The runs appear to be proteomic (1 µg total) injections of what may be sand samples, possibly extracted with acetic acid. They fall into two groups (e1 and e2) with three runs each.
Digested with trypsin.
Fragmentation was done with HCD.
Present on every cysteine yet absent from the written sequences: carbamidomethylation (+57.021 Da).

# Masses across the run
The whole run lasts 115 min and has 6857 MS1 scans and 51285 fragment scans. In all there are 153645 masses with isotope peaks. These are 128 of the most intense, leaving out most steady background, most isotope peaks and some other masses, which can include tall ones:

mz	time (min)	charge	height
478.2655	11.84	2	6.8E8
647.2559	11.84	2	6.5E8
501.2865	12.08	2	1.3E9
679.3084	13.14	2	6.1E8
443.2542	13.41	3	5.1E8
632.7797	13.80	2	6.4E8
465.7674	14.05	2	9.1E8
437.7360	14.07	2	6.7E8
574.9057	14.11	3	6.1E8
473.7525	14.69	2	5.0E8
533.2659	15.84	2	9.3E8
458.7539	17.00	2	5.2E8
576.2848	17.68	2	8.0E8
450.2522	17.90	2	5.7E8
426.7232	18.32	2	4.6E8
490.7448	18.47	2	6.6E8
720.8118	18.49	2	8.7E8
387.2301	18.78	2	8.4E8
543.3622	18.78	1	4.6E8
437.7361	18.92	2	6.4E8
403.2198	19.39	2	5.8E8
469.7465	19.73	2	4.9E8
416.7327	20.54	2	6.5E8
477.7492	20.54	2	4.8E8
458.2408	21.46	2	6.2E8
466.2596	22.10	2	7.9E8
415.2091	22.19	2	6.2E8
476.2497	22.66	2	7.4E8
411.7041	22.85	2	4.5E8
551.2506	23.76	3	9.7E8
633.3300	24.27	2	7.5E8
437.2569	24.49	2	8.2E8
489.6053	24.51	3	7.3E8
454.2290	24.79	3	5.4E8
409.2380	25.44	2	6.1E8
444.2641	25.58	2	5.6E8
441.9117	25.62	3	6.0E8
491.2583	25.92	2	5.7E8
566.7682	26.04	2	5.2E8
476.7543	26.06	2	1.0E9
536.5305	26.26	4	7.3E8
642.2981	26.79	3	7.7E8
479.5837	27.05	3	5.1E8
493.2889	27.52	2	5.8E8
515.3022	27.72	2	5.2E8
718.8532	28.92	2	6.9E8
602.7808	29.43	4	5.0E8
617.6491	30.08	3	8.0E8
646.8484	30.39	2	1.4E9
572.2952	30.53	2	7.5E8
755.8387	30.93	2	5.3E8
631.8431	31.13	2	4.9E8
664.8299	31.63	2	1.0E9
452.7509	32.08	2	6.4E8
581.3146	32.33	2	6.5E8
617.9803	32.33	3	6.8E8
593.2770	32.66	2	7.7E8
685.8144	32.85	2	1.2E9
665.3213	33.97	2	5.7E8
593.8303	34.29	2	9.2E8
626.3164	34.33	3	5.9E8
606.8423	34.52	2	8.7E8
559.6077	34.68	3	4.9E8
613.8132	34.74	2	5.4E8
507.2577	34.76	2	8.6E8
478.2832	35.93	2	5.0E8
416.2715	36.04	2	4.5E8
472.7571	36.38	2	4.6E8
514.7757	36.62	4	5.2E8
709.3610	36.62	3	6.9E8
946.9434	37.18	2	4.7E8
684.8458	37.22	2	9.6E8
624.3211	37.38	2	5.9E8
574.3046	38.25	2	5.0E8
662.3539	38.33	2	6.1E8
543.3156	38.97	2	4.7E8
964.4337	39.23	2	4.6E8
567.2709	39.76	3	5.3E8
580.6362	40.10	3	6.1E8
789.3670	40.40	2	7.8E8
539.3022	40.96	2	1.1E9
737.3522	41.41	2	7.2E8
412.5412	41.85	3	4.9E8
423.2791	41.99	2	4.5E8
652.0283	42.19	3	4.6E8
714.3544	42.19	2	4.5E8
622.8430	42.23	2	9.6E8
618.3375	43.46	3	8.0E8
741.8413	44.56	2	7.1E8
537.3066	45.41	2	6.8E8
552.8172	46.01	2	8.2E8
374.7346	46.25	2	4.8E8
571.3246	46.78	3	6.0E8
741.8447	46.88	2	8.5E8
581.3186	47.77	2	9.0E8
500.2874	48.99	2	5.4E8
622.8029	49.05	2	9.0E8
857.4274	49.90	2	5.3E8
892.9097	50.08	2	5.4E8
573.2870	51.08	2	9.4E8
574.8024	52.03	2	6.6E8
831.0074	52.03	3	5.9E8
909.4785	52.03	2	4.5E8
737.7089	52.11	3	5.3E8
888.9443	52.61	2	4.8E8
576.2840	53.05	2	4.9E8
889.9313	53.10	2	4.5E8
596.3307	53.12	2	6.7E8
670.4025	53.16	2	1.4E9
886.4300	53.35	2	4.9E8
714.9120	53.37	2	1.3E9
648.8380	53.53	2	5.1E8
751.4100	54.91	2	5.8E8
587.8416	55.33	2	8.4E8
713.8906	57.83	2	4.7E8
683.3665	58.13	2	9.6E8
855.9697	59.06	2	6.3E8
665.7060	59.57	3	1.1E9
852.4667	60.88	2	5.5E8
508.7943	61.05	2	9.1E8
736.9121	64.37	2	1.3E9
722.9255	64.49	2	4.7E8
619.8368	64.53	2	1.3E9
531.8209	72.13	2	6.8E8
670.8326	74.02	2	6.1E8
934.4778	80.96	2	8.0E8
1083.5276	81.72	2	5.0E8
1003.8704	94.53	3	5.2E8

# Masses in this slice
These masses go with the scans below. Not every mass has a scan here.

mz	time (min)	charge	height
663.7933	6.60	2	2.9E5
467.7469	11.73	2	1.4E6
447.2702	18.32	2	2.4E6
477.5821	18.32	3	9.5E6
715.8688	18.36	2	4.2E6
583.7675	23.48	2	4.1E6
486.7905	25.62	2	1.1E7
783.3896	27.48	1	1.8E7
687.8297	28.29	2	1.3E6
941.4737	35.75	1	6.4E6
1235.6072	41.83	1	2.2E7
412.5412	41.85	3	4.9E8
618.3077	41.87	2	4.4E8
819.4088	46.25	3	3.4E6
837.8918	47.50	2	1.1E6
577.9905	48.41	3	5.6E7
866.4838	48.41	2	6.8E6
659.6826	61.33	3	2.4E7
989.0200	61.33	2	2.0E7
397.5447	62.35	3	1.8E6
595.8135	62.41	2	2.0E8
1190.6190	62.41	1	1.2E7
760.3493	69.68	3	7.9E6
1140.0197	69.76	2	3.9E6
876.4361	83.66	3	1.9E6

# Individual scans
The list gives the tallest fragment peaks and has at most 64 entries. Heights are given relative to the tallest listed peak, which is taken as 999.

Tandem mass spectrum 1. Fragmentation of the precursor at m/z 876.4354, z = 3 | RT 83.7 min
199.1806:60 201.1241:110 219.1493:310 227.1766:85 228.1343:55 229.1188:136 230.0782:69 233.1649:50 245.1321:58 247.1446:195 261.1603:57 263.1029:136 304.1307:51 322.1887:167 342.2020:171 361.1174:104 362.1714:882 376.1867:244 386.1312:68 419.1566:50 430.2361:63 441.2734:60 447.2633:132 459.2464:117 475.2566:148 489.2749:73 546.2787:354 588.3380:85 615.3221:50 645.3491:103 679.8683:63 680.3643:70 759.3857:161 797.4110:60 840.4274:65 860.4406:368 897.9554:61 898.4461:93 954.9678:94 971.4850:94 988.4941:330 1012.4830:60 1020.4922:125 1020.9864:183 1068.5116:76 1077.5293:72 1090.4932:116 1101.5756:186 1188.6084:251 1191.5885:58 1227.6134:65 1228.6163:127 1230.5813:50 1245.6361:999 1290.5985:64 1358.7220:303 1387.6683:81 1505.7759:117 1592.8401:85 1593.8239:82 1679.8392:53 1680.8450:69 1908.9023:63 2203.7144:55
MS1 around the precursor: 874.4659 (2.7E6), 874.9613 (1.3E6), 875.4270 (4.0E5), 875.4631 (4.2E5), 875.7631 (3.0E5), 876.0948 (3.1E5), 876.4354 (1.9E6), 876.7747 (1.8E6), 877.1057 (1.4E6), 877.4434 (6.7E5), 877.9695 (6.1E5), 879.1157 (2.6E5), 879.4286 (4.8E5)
Interpreted peaks: 1245.6361 = y11; 362.1714 = b3; 860.4406 = y7; 546.2787 = y4; 988.4941 = y8; 219.1493 = a2; 1358.7220 = y12; 1188.6084 = y10; 376.1867 = int. FDL; 247.1446 = b2; 1101.5756 = y9; 1020.9864 = y18 2+ isotope; 342.2020 = int. DLL; 322.1887 = y2; 759.3857 = y6; 475.2566 = b4; 229.1188 = int. DL; 263.1029 = int. FD; 447.2633 = a4; 1228.6163 = y11-NH3; 1020.4922 = y18 2+; 1505.7759 = y13; 459.2464 = y3; 201.1241 = int. SL; 361.1174 = int. MND; 645.3491 = y5; 971.4850 = y8-NH3; 954.9678 = y17 2+; 1592.8401 = y14; 227.1766 = int. LL; 588.3380 = b5; 1068.5116 = y19-NH3 2+; 489.2749 = int. FDLL; 680.3643 = y12 2+ isotope; 230.0782 = int. ND; 1680.8450 = y15 isotope; 1227.6134 = y11-H2O; 840.4274 = y15 2+; 1908.9023 = y17; 679.8683 = y12 2+; 897.9554 = y16 2+; 199.1806 = int. LL-CO; 245.1321 = int. LM; 261.1603 = int. FI; 1679.8392 = y15; 233.1649 = int. FI-CO
Rank 1: VFDLLMNDSSFIGSLQTNVSHFR
Estimated confidence: 99%
Other possibilities: none in contention

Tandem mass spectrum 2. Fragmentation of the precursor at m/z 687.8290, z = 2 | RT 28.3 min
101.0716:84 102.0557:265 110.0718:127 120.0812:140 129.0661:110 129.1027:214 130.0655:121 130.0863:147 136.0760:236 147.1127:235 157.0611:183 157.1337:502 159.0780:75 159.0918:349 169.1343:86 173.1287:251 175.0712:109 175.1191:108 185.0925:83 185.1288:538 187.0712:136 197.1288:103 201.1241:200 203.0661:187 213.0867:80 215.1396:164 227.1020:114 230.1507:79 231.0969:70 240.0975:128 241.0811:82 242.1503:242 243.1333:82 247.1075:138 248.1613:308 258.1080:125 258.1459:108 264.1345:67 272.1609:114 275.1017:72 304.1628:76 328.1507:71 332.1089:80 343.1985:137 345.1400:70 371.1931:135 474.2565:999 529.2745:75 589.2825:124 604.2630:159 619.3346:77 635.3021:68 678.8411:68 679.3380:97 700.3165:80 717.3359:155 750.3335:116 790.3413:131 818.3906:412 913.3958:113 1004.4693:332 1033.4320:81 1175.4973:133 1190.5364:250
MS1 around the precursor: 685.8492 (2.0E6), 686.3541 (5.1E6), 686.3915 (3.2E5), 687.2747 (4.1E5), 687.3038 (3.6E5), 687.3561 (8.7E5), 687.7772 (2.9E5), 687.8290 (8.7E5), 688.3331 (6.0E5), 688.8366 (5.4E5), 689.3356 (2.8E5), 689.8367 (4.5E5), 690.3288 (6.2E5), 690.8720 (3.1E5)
Interpreted peaks: 474.2565 = y4; 185.1288 = b2; 157.1337 = a2; 818.3906 = y7; 159.0918 = imm(W); 1004.4693 = y8; 248.1613 = y2; 102.0557 = imm(E); 1190.5364 = y10; 242.1503 = b3; 147.1127 = y1; 129.1027 = y1-H2O; 717.3359 = y6; 130.0863 = y1-NH3; 343.1985 = a4; 187.0712 = int. GE; 371.1931 = b4; 240.0975 = int. AGE-H2O; 258.1080 = int. AGE; 589.2825 = y5; 227.1020 = int. PE; 129.0661 = int. AG; 101.0716 = imm(Q); 185.0925 = int. DP-CO; 213.0867 = int. DP; 700.3165 = y6-NH3; 230.1507 = y2-H2O; 159.0780 = int. GE-CO; 328.1507 = int. PET; 231.0969 = int. ET; 345.1400 = int. TQD
Rank 1: LAGEWTQDPETK
Estimated confidence: 99%
Other possibilities: none in contention

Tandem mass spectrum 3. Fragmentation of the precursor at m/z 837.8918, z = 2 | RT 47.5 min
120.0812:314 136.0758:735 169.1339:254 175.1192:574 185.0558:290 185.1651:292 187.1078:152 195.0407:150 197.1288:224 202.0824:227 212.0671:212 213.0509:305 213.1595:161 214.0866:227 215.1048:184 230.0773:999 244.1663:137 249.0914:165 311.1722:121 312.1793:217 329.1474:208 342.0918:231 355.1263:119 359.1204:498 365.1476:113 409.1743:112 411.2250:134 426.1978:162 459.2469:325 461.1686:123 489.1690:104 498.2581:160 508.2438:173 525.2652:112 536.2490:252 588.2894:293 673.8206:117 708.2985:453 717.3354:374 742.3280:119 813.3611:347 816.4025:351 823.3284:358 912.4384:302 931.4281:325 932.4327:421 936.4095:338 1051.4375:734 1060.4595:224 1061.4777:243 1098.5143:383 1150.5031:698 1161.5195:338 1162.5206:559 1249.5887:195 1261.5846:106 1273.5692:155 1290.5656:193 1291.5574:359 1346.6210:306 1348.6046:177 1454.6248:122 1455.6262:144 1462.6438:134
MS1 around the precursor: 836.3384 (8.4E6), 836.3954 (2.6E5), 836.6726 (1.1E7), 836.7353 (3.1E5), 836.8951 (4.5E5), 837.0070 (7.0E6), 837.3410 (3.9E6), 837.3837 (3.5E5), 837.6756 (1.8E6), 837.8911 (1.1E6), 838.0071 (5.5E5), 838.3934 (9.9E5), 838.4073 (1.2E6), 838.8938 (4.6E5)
Interpreted peaks: 1051.4375 = y9; 1150.5031 = y10; 175.1192 = y1; 708.2985 = y6; 823.3284 = y7; 936.4095 = y8; 1346.6210 = y12; 536.2490 = y4; 329.1474 = b3; 1249.5887 = y11; 215.1048 = b2; 508.2438 = b5-NH3; 426.1978 = b4; 187.1078 = a2; 411.2250 = int. PVVD; 311.1722 = int. NPV; 673.8206 = y12 2+; 409.1743 = b4-NH3; 525.2652 = b5
Rank 1: VDNPVVDLDGDEMTR
Estimated confidence: 99%
Other possibilities: none in contention
Probable co-eluting peptide: DNEFM[Oxidation]TADNYETEDVEEFHR/3 at m/z 836.34, with 230.0773 = b2; 312.1793 = y2; 359.1204 = b3; 459.2469 = y3; 588.2894 = y4; 717.3354 = y5; 816.4025 = y6; 931.4281 = y7; 1161.5195 = y9; 1290.5656 = y10

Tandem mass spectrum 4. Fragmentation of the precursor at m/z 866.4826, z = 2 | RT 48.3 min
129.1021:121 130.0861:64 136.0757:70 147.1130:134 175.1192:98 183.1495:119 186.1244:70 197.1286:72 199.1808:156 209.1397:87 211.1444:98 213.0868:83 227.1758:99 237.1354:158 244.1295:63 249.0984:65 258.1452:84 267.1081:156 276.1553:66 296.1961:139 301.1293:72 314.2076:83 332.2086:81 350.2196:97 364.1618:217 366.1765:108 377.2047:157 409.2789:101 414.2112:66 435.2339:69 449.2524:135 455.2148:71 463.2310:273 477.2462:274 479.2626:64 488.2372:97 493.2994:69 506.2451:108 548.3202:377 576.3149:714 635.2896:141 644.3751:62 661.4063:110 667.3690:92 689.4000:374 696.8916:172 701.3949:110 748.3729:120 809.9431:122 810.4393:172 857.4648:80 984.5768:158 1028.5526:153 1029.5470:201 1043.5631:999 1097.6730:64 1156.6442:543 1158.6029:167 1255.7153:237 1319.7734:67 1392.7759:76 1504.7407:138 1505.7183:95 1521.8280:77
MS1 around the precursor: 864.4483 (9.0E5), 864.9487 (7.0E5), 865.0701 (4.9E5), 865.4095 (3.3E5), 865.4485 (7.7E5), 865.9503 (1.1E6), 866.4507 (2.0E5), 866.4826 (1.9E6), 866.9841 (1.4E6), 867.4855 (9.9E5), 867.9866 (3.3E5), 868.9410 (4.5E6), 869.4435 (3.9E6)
Interpreted peaks: 1043.5631 = y9; 576.3149 = b5; 1156.6442 = y10; 548.3202 = a5; 689.4000 = b6; 477.2462 = b4; 463.2310 = int. PEHV; 1255.7153 = y11; 364.1618 = int. PEH; 696.8916 = y12 2+; 810.4393 = y14 2+ isotope; 237.1354 = int. HV; 377.2047 = y3; 267.1081 = int. EH; 635.2896 = y5; 296.1961 = int. PVV; 449.2524 = a4; 147.1130 = y1; 809.9431 = y14 2+; 129.1021 = y1-H2O; 748.3729 = y6; 183.1495 = a2; 661.4063 = a6; 366.1765 = int. EHV; 506.2451 = y4; 409.2789 = int. VIPV; 211.1444 = b2; 488.2372 = y4-H2O; 350.2196 = int. HVI; 667.3690 = int. PVVIEE; 209.1397 = int. HV-CO; 258.1452 = y2-H2O; 1521.8280 = y13; 1392.7759 = y12; 197.1286 = int. PV; 276.1553 = y2; 249.0984 = int. EH-H2O; 130.0861 = y1-NH3; 479.2626 = int. EHVI; 1097.6730 = b10
Rank 1: LPEHVIPVVIEETEK
Estimated confidence: 99%
Other possibilities: none in contention

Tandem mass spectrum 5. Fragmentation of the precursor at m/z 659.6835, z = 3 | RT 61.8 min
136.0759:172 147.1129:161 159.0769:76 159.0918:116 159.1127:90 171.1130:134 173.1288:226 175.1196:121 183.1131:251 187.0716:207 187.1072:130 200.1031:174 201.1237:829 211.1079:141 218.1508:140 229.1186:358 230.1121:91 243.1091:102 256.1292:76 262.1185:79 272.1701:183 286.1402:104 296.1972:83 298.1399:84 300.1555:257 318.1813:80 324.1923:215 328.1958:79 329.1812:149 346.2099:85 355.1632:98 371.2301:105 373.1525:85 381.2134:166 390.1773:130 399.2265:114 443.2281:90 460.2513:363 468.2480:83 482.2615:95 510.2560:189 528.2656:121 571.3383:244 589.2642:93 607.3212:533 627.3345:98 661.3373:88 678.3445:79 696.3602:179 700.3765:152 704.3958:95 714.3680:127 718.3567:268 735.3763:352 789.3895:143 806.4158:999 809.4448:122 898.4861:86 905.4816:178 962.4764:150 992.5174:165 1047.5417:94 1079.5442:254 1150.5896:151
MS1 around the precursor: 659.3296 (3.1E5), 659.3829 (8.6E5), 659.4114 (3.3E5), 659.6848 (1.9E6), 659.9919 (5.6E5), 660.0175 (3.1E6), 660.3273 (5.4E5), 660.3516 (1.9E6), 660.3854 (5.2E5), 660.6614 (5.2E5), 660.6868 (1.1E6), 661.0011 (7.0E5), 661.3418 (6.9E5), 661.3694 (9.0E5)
Interpreted peaks: 806.4158 = y7; 201.1237 = a2; 607.3212 = y5; 460.2513 = y4; 229.1186 = b2; 735.3763 = y6; 718.3567 = y6-NH3; 300.1555 = int. LGE; 1079.5442 = y10; 324.1923 = b3-H2O; 187.0716 = int. GE; 510.2560 = b5-H2O; 696.3602 = b7-H2O; 905.4816 = y8; 200.1031 = int. AQ; 381.2134 = b4-H2O; 992.5174 = y9; 147.1129 = y1; 1150.5896 = y11; 329.1812 = y3-NH3; 789.3895 = y7-NH3; 211.1079 = b2-H2O; 218.1508 = y2; 171.1130 = int. LG; 390.1773 = int. QFN; 187.1072 = int. VS; 714.3680 = b7; 809.4448 = b8-H2O; 528.2656 = b5; 399.2265 = b4; 371.2301 = a4; 286.1402 = int. GEV; 243.1091 = int. NQ; 627.3345 = b6; 159.1127 = int. VS-CO; 443.2281 = y4-NH3; 898.4861 = b9; 346.2099 = y3; 262.1185 = int. FN; 328.1958 = y3-H2O; 159.0769 = int. AS
Rank 1: EVLGEVSLASSVAQFNQAK
Estimated confidence: 99%
Other possibilities: none in contention

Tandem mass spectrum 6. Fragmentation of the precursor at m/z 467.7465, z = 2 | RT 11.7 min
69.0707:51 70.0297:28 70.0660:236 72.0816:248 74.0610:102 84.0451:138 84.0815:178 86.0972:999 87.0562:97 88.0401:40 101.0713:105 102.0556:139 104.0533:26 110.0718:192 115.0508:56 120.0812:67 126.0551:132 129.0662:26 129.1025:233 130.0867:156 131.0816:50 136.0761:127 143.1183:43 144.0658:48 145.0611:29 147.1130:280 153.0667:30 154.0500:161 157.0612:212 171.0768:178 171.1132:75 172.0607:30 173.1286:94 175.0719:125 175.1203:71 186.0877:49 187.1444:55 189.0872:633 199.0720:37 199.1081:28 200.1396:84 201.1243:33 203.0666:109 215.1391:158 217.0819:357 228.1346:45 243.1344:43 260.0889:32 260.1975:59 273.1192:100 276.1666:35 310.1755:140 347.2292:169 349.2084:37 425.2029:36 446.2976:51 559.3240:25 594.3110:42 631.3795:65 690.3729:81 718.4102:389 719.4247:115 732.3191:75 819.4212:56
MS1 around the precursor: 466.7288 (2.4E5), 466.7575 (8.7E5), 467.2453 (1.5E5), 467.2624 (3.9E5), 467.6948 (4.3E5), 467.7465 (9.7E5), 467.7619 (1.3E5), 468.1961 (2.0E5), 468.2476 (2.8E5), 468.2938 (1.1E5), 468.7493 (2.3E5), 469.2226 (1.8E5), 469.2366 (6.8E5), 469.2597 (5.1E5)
Interpreted peaks: 86.0972 = imm(L/I); 189.0872 = a2; 718.4102 = y7; 217.0819 = b2; 147.1130 = y1; 72.0816 = imm(V); 129.1025 = y1-H2O; 84.0815 = imm(K-NH3); 347.2292 = y3; 215.1391 = y4-NH3 2+; 130.0867 = y1-NH3; 102.0556 = imm(E); 84.0451 = imm(E-H2O); 101.0713 = imm(Q); 273.1192 = int. SGQ; 173.1286 = int. SL-CO; 200.1396 = int. QV-CO; 631.3795 = y6; 260.1975 = y2; 446.2976 = y4; 186.0877 = int. GQ; 228.1346 = int. QV; 199.0720 = b2-H2O; 201.1243 = int. SL; 145.0611 = int. SG
Rank 1: SESGQVSLK
Estimated confidence: 99%
Other possibilities: none in contention

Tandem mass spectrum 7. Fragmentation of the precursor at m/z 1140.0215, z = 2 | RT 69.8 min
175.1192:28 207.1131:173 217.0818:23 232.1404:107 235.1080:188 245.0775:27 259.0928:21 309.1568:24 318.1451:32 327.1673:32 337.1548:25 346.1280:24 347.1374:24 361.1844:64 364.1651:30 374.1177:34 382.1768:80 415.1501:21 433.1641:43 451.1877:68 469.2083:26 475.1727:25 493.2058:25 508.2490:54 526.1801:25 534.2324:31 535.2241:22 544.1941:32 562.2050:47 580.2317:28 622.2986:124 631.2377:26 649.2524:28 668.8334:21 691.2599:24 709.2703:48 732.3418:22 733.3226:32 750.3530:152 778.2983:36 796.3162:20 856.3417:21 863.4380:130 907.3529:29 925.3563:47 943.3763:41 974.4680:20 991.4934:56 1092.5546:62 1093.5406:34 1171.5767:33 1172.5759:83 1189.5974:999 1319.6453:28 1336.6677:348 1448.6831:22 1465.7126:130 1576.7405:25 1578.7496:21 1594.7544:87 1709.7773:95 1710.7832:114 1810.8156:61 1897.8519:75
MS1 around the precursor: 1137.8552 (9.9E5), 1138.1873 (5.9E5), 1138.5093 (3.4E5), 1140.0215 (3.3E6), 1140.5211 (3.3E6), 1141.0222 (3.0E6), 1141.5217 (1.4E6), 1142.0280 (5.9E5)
Interpreted peaks: 1189.5974 = y10; 1336.6677 = y11; 235.1080 = b2; 207.1131 = a2; 750.3530 = y6; 863.4380 = y7; 1465.7126 = y12; 622.2986 = y5; 1710.7832 = y14 isotope; 232.1404 = y2; 1709.7773 = y14; 1594.7544 = y13; 1172.5759 = y10-NH3; 382.1768 = b3; 1897.8519 = y16; 361.1844 = y3; 1092.5546 = y9; 1810.8156 = y15; 991.4934 = y8; 508.2490 = y4; 925.3563 = b8-H2O; 943.3763 = b8; 374.1177 = int. DEE; 1171.5767 = y10-H2O; 327.1673 = int. PTQ; 733.3226 = y6-NH3; 364.1651 = b3-H2O; 1319.6453 = y11-NH3; 175.1192 = y1; 245.0775 = int. DE; 469.2083 = b4; 1576.7405 = y13-H2O; 309.1568 = int. PTQ-H2O; 217.0818 = int. TD; 1448.6831 = y12-NH3; 732.3418 = y6-H2O; 259.0928 = int. EE; 668.8334 = y11 2+; 796.3162 = b7-H2O; 974.4680 = y8-NH3
Rank 1: SFFSTDEEFPTQLQNFEGR
Estimated confidence: 99%
Other possibilities: none in contention

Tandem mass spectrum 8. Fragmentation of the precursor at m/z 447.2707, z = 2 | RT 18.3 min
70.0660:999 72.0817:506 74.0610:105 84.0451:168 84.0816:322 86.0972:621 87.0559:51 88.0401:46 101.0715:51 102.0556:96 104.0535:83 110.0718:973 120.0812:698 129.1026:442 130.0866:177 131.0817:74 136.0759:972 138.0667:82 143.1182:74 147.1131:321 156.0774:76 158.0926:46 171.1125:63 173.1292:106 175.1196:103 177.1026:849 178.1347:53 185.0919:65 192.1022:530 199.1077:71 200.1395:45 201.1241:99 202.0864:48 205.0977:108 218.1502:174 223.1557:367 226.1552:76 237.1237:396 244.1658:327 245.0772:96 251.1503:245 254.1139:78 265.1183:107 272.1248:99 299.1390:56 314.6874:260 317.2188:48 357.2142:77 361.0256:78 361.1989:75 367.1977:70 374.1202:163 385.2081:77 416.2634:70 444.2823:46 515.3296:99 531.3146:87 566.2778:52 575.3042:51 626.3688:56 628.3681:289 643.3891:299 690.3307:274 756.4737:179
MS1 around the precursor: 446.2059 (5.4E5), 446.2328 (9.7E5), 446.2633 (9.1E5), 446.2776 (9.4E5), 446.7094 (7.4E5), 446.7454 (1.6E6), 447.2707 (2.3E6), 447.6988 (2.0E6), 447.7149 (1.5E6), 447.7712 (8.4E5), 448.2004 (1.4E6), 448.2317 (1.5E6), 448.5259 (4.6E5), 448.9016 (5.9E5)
Interpreted peaks: 110.0718 = imm(H); 86.0972 = imm(L/I); 72.0817 = imm(V); 223.1557 = a2; 643.3891 = y6; 251.1503 = b2; 756.4737 = y7; 84.0451 = imm(Q-NH3); 175.1196 = y1; 515.3296 = y5; 361.1989 = b3-H2O; 416.2634 = y4; 626.3688 = y6-NH3; 101.0715 = imm(Q); 158.0926 = y1-NH3
Rank 1: HLQVALGR
Estimated confidence: 99%
Other possibilities: none in contention

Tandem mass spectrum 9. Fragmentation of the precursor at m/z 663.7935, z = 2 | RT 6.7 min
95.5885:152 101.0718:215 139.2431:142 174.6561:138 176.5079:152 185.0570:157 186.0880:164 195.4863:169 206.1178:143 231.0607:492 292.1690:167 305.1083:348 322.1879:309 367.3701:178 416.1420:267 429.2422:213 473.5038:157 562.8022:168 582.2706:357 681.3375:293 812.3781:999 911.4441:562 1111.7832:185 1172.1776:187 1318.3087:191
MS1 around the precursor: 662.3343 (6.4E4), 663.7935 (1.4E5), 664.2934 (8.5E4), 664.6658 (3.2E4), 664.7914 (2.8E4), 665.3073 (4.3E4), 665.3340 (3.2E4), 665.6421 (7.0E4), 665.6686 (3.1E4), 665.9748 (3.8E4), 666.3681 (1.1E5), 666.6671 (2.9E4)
Interpreted peaks: 812.3781 = y6; 911.4441 = y7; 231.0607 = b2; 582.2706 = y4; 322.1879 = y2; 681.3375 = y5; 416.1420 = b4; 101.0718 = imm(Q); 186.0880 = int. GQ
Rank 1: DDGQVMVMEFR
Estimated confidence: 99%
Other possibilities: none in contention

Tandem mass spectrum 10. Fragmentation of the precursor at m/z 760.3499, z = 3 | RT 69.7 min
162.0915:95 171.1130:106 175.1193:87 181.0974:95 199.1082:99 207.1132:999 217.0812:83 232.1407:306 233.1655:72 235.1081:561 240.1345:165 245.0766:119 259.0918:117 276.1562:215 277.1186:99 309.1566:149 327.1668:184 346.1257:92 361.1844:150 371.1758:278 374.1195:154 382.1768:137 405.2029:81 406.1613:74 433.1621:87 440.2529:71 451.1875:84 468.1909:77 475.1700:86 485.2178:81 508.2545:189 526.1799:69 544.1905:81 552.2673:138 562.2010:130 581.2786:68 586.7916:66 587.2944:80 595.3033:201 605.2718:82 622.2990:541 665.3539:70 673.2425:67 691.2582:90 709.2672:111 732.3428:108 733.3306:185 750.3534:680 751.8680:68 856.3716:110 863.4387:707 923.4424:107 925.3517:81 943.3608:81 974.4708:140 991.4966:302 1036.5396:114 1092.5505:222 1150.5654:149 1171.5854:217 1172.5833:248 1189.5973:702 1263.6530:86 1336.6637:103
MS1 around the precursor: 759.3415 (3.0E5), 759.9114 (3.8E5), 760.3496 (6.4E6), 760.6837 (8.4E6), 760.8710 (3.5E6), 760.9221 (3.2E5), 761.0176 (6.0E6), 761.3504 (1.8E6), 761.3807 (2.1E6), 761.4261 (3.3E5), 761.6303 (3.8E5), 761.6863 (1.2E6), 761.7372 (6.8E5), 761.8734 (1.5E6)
The same neutral mass as scan 7, at another charge and at about the same time. The peaks in common include that scan's y4, y5, y6, y7, y8, y9, y10 and y11.
Interpreted peaks: 207.1132 = a2; 863.4387 = y7; 1189.5973 = y10; 750.3534 = y6; 235.1081 = b2; 622.2990 = y5; 232.1407 = y2; 991.4966 = y8; 1172.5833 = y10-H2O isotope; 1092.5505 = y9; 1171.5854 = y10-H2O; 595.3033 = y10 2+; 508.2545 = y4; 733.3306 = y6-NH3; 327.1668 = int. PTQ; 374.1195 = int. DEE; 361.1844 = y3; 309.1566 = int. PTQ-H2O; 974.4708 = y8-NH3; 382.1768 = b3; 245.0766 = int. DE; 259.0918 = int. EE; 732.3428 = y6-H2O; 171.1130 = int. PT-CO; 1336.6637 = y11; 199.1082 = int. PT; 277.1186 = int. EF; 181.0974 = y3 2+; 346.1257 = int. TDE; 175.1193 = y1; 475.1700 = int. TDEE; 217.0812 = int. TD; 605.2718 = y5-NH3; 925.3517 = b8-H2O; 943.3608 = b8; 587.2944 = y10-NH3 2+ isotope; 406.1613 = int. EEF; 440.2529 = int. PTQL; 586.7916 = y10-NH3 2+
Rank 1: SFFSTDEEFPTQLQNFEGR
Estimated confidence: 99%
Other possibilities: none in contention

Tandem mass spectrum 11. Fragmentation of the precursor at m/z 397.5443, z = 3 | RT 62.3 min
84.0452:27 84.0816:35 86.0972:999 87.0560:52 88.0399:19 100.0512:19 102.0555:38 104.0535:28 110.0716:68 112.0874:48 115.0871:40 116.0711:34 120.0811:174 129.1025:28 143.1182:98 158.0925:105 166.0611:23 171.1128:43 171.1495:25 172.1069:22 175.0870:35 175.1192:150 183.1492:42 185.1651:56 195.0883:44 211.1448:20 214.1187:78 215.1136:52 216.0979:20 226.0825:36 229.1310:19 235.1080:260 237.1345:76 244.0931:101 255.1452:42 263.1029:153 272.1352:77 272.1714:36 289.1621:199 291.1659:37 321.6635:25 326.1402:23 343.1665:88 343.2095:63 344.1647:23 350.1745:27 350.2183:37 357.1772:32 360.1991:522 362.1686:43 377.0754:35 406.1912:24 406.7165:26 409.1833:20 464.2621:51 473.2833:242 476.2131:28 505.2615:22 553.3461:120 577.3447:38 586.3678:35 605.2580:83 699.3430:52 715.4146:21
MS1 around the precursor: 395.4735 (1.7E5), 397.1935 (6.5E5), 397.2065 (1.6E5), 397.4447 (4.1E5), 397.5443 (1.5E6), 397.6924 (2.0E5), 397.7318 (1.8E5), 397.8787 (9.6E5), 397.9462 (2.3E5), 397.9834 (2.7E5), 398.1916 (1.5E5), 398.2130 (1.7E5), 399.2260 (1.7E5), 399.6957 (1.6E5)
Interpreted peaks: 86.0972 = imm(L/I); 360.1991 = y4; 235.1080 = a2; 473.2833 = y5; 289.1621 = y3; 120.0811 = imm(F); 263.1029 = b2; 175.1192 = y1; 158.0925 = y1-NH3; 244.0931 = int. NE; 605.2580 = b5; 214.1187 = int. VN; 272.1352 = y3-NH3; 215.1136 = y2-NH3; 87.0560 = imm(N); 112.0874 = imm(R-NH3); 362.1686 = b3; 102.0555 = imm(E); 226.0825 = int. NE-H2O; 586.3678 = y6; 357.1772 = int. NEL; 476.2131 = b4; 84.0452 = imm(E-H2O); 406.7165 = y8-NH3 2+; 344.1647 = b3-H2O; 715.4146 = y7; 216.0979 = int. NE-CO; 88.0399 = a1
Rank 1: DFVNELIAGGR
Estimated confidence: 99%
Other possibilities: none in contention

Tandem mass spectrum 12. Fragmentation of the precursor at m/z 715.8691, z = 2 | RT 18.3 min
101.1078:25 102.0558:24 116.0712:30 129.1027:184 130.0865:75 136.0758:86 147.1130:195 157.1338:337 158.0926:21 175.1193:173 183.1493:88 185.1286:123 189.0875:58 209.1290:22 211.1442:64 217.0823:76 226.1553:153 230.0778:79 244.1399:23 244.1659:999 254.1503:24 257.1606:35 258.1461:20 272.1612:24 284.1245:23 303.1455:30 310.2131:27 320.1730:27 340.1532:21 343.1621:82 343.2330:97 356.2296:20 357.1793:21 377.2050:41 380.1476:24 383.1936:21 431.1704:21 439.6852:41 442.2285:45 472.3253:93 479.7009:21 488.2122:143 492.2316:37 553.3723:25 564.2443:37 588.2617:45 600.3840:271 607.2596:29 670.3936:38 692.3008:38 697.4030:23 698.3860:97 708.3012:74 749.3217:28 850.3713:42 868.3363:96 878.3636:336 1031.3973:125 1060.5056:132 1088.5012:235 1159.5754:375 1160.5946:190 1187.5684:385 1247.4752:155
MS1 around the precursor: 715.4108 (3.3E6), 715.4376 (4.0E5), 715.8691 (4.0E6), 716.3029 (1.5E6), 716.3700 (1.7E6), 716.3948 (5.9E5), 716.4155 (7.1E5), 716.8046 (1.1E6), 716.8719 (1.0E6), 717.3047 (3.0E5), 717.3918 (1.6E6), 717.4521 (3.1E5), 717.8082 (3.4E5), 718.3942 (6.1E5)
Interpreted peaks: 244.1659 = y2; 1187.5684 = b10; 1159.5754 = a10; 878.3636 = b7; 1088.5012 = b9; 147.1130 = y1; 129.1027 = y1-H2O; 226.1553 = y2-H2O; 488.2122 = b8 2+; 1060.5056 = a9; 343.2330 = y3; 183.1493 = int. PI-CO; 136.0758 = imm(Y); 130.0865 = y1-NH3; 211.1442 = int. PI; 850.3713 = a7; 439.6852 = b7 2+; 692.3008 = b5; 564.2443 = b4; 303.1455 = b2-NH3; 749.3217 = b6; 320.1730 = b2; 310.2131 = int. PIV; 101.1078 = imm(K); 553.3723 = y5; 102.0558 = imm(E); 284.1245 = int. GEP; 479.7009 = b8-NH3 2+; 431.1704 = b7-NH3 2+
Rank 1: YRDEQGEPIVPK
Estimated confidence: 99%
Other possibilities: none in contention

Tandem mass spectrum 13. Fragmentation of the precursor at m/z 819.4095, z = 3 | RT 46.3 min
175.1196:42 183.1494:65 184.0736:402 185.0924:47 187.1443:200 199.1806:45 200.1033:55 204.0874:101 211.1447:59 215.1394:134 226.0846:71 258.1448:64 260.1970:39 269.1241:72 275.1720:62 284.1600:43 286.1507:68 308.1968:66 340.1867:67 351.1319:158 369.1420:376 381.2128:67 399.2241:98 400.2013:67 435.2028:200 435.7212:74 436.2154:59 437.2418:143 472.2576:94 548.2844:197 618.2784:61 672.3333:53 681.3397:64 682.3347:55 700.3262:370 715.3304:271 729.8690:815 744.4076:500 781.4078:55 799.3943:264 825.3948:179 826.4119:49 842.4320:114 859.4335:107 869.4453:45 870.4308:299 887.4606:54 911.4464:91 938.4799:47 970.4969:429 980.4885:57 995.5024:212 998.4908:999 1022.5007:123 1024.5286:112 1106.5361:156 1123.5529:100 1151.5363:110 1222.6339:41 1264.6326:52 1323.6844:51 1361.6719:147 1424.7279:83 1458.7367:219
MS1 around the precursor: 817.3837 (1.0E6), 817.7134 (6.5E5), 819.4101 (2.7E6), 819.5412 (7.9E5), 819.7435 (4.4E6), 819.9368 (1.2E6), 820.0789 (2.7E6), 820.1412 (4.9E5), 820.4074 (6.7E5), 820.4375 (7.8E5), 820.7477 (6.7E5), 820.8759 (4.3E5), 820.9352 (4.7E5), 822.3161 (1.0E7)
Interpreted peaks: 998.4908 = b9; 729.8690 = y12 2+; 744.4076 = y6; 970.4969 = a9; 700.3262 = b6; 870.4308 = b8; 715.3304 = int. PPLEYD; 799.3943 = b7; 1458.7367 = y12; 435.2028 = y3; 548.2844 = y4; 1361.6719 = y11; 437.2418 = int. PPLE; 1022.5007 = y8; 842.4320 = a8; 1151.5363 = y9; 859.4335 = y7; 435.7212 = b8 2+; 269.1241 = b2-NH3; 286.1507 = b2; 340.1867 = int. PLE; 400.2013 = b7 2+; 308.1968 = int. PPL; 183.1494 = int. PL-CO; 258.1448 = y2-NH3; 681.3397 = y11 2+; 275.1720 = y2; 618.2784 = int. PLEYD; 211.1447 = int. PL; 980.4885 = b9-H2O; 200.1033 = int. AQ; 672.3333 = y11-H2O 2+; 1264.6326 = y10; 185.0924 = int. PS
Rank 1: ERPSTEVAQPPLEYDPVLCQK
Estimated confidence: 99%
Other possibilities: none in contention

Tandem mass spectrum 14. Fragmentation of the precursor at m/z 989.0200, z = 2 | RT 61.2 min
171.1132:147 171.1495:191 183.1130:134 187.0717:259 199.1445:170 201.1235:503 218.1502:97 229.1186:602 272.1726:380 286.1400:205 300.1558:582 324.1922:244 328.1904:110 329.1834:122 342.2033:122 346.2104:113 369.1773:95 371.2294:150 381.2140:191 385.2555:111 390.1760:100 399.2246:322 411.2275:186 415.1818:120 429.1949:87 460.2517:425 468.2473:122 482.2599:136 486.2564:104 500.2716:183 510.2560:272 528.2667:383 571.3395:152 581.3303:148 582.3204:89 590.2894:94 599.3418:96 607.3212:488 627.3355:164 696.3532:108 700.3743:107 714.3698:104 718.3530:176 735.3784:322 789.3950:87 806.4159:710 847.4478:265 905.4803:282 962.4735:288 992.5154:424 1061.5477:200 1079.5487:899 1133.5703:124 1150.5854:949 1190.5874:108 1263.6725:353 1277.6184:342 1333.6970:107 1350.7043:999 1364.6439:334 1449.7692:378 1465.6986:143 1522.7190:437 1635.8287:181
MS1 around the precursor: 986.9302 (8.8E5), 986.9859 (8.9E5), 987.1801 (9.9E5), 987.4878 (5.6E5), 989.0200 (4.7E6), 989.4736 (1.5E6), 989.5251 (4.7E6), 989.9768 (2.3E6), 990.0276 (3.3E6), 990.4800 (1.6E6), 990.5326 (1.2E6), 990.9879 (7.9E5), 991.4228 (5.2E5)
The same neutral mass as scan 5, at another charge. Shared peaks include that scan's y4, y5, y6, y7, y8, y9, y10 and y11.
Interpreted peaks: 1350.7043 = y13; 1150.5854 = y11; 1079.5487 = y10; 806.4159 = y7; 229.1186 = b2; 300.1558 = int. LGE; 201.1235 = a2; 607.3212 = y5; 460.2517 = y4; 992.5154 = y9; 528.2667 = b5; 1449.7692 = y14; 1263.6725 = y12; 399.2246 = b4; 735.3784 = y6; 905.4803 = y8; 510.2560 = b5-H2O; 187.0717 = int. GE; 324.1922 = b3-H2O; 286.1400 = int. GEV; 1061.5477 = y10-H2O; 381.2140 = b4-H2O; 500.2716 = a5; 1635.8287 = y16; 718.3530 = y6-NH3; 627.3355 = b6; 371.2294 = a4; 171.1132 = int. LG; 329.1834 = y3-NH3; 342.2033 = b3; 346.2104 = y3; 696.3532 = b7-H2O; 714.3698 = b7; 390.1760 = int. QFN; 218.1502 = y2; 599.3418 = a6; 590.2894 = y5-NH3; 789.3950 = y7-NH3
Rank 1: EVLGEVSLASSVAQFNQAK
Estimated confidence: 99%
Other possibilities: none in contention
Probable co-eluting peptide: VVEQGTSSEVDFEWIPR/2 at m/z 989.48, with 199.1445 = b2; 272.1726 = y2; 385.2555 = y3; 571.3395 = y4; 700.3743 = y5; 847.4478 = y6; 962.4735 = y7; 1190.5874 = y9; 1277.6184 = y10; 1364.6439 = y11; 1465.6986 = y12; 1522.7190 = y13

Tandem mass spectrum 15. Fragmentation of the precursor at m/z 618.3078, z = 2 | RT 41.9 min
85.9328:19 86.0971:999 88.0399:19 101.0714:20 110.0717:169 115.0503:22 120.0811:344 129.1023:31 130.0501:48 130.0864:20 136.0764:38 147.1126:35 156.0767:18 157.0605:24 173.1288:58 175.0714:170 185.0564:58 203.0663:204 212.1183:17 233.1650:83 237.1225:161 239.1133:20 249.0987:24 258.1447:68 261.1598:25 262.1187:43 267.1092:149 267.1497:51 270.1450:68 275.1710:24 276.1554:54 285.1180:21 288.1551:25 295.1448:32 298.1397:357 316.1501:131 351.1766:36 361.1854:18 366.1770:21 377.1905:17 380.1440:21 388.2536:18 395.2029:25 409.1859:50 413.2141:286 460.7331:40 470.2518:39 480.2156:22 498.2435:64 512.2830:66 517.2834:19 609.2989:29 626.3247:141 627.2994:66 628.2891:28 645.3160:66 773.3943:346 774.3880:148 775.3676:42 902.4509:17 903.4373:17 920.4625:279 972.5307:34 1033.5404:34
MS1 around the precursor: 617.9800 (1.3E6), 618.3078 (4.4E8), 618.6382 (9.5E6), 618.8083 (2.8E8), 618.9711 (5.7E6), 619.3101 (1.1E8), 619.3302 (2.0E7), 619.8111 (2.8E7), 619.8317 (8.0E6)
Interpreted peaks: 86.0971 = imm(L/I); 298.1397 = b3-H2O; 773.3943 = y6; 120.0811 = imm(F); 413.2141 = y3; 920.4625 = y7; 203.0663 = b2; 175.0714 = a2; 110.0717 = imm(H); 267.1092 = int. HE; 626.3247 = y5; 316.1501 = b3; 233.1650 = int. LF-CO; 258.1447 = y2-H2O; 512.2830 = y4; 498.2435 = int. FNVH; 185.0564 = b2-H2O; 276.1554 = y2; 267.1497 = int. FF-CO; 409.1859 = int. FFN; 262.1187 = int. FN; 460.7331 = y7 2+; 351.1766 = int. NVH; 147.1126 = y1; 1033.5404 = y8; 295.1448 = int. FF; 129.1023 = y1-H2O; 609.2989 = precursor-H2O 2+; 395.2029 = y3-H2O; 261.1598 = int. LF; 288.1551 = a3; 249.0987 = int. HE-H2O; 366.1770 = int. VHE; 130.0864 = y1-NH3; 239.1133 = int. HE-CO; 88.0399 = a1; 361.1854 = int. FNV; 903.4373 = y7-NH3; 902.4509 = y7-H2O
Rank 1: DSLFFNVHEK
Estimated confidence: 99%
Other possibilities: none in contention
Probable co-eluting peptide: TYDAGVIELAGK/2 at m/z 618.83, with 275.1710 = y3; 380.1440 = b3; 388.2536 = y4; 972.5307 = y10

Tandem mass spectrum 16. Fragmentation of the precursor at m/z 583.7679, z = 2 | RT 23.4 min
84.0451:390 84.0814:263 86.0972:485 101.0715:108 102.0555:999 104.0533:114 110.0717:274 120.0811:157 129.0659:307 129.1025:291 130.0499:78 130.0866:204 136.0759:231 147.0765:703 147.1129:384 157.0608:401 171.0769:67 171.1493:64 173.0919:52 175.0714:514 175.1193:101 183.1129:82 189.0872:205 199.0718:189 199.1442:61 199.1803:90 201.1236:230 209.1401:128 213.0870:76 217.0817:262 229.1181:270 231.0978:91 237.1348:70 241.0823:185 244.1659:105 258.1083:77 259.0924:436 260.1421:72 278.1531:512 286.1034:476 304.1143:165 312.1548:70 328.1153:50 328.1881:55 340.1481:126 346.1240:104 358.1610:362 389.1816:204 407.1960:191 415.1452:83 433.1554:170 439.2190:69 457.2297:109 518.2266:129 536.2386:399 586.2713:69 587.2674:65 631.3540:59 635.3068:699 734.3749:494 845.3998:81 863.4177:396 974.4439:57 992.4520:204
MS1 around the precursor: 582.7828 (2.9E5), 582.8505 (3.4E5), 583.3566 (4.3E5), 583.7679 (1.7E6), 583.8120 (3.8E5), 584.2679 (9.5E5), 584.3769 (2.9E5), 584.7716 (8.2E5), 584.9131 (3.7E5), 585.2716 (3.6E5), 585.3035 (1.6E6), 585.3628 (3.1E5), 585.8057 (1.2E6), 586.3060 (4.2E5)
Interpreted peaks: 102.0555 = imm(E); 147.0765 = a2; 635.3068 = y5; 175.0714 = b2; 278.1531 = y2; 734.3749 = y6; 286.1034 = b3-H2O; 259.0924 = int. EE; 157.0608 = b2-H2O; 536.2386 = y4; 863.4177 = y7; 84.0451 = imm(E-H2O); 147.1129 = y1; 358.1610 = int. EEV; 129.1025 = y1-H2O; 229.1181 = int. EV; 84.0814 = imm(K-NH3); 217.0817 = int. SE; 201.1236 = int. EV-CO; 189.0872 = int. SE-CO; 130.0866 = y1-NH3; 389.1816 = y3-H2O; 992.4520 = y8; 407.1960 = y3; 199.0718 = int. SE-H2O; 241.0823 = int. EE-H2O; 433.1554 = b4; 304.1143 = b3; 518.2266 = y4-H2O; 340.1481 = int. EEV-H2O; 104.0533 = imm(M); 457.2297 = int. EEVV; 346.1240 = int. SEE; 231.0978 = int. EE-CO; 415.1452 = b4-H2O; 845.3998 = y7-H2O; 260.1421 = y2-H2O; 171.1493 = int. VV-CO; 199.1442 = int. VV; 974.4439 = y8-H2O; 328.1881 = int. EVV; 328.1153 = int. SEE-H2O
Rank 1: SSEEVVEEMK
Estimated confidence: 99%
Other possibilities: none in contention

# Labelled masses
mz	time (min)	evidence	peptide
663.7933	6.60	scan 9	DDGQVMVMEFR
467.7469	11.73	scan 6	SESGQVSLK
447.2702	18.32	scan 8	HLQVALGR
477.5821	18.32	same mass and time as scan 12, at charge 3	YRDEQGEPIVPK
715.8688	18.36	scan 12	YRDEQGEPIVPK
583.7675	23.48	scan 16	SSEEVVEEMK
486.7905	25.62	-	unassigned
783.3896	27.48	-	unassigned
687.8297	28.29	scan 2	LAGEWTQDPETK
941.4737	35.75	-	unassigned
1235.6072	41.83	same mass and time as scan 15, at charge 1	DSLFFNVHEK
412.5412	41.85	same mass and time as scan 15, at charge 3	DSLFFNVHEK
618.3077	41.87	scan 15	DSLFFNVHEK
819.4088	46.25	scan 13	ERPSTEVAQPPLEYDPVLCQK
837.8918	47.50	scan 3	VDNPVVDLDGDEMTR
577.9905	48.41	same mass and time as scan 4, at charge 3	LPEHVIPVVIEETEK
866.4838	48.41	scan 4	LPEHVIPVVIEETEK
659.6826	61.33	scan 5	EVLGEVSLASSVAQFNQAK
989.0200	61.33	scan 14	EVLGEVSLASSVAQFNQAK
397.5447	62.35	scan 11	DFVNELIAGGR
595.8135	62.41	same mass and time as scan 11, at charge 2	DFVNELIAGGR
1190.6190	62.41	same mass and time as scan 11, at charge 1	DFVNELIAGGR
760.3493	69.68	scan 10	SFFSTDEEFPTQLQNFEGR
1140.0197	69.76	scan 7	SFFSTDEEFPTQLQNFEGR
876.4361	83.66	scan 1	VFDLLMNDSSFIGSLQTNVSHFR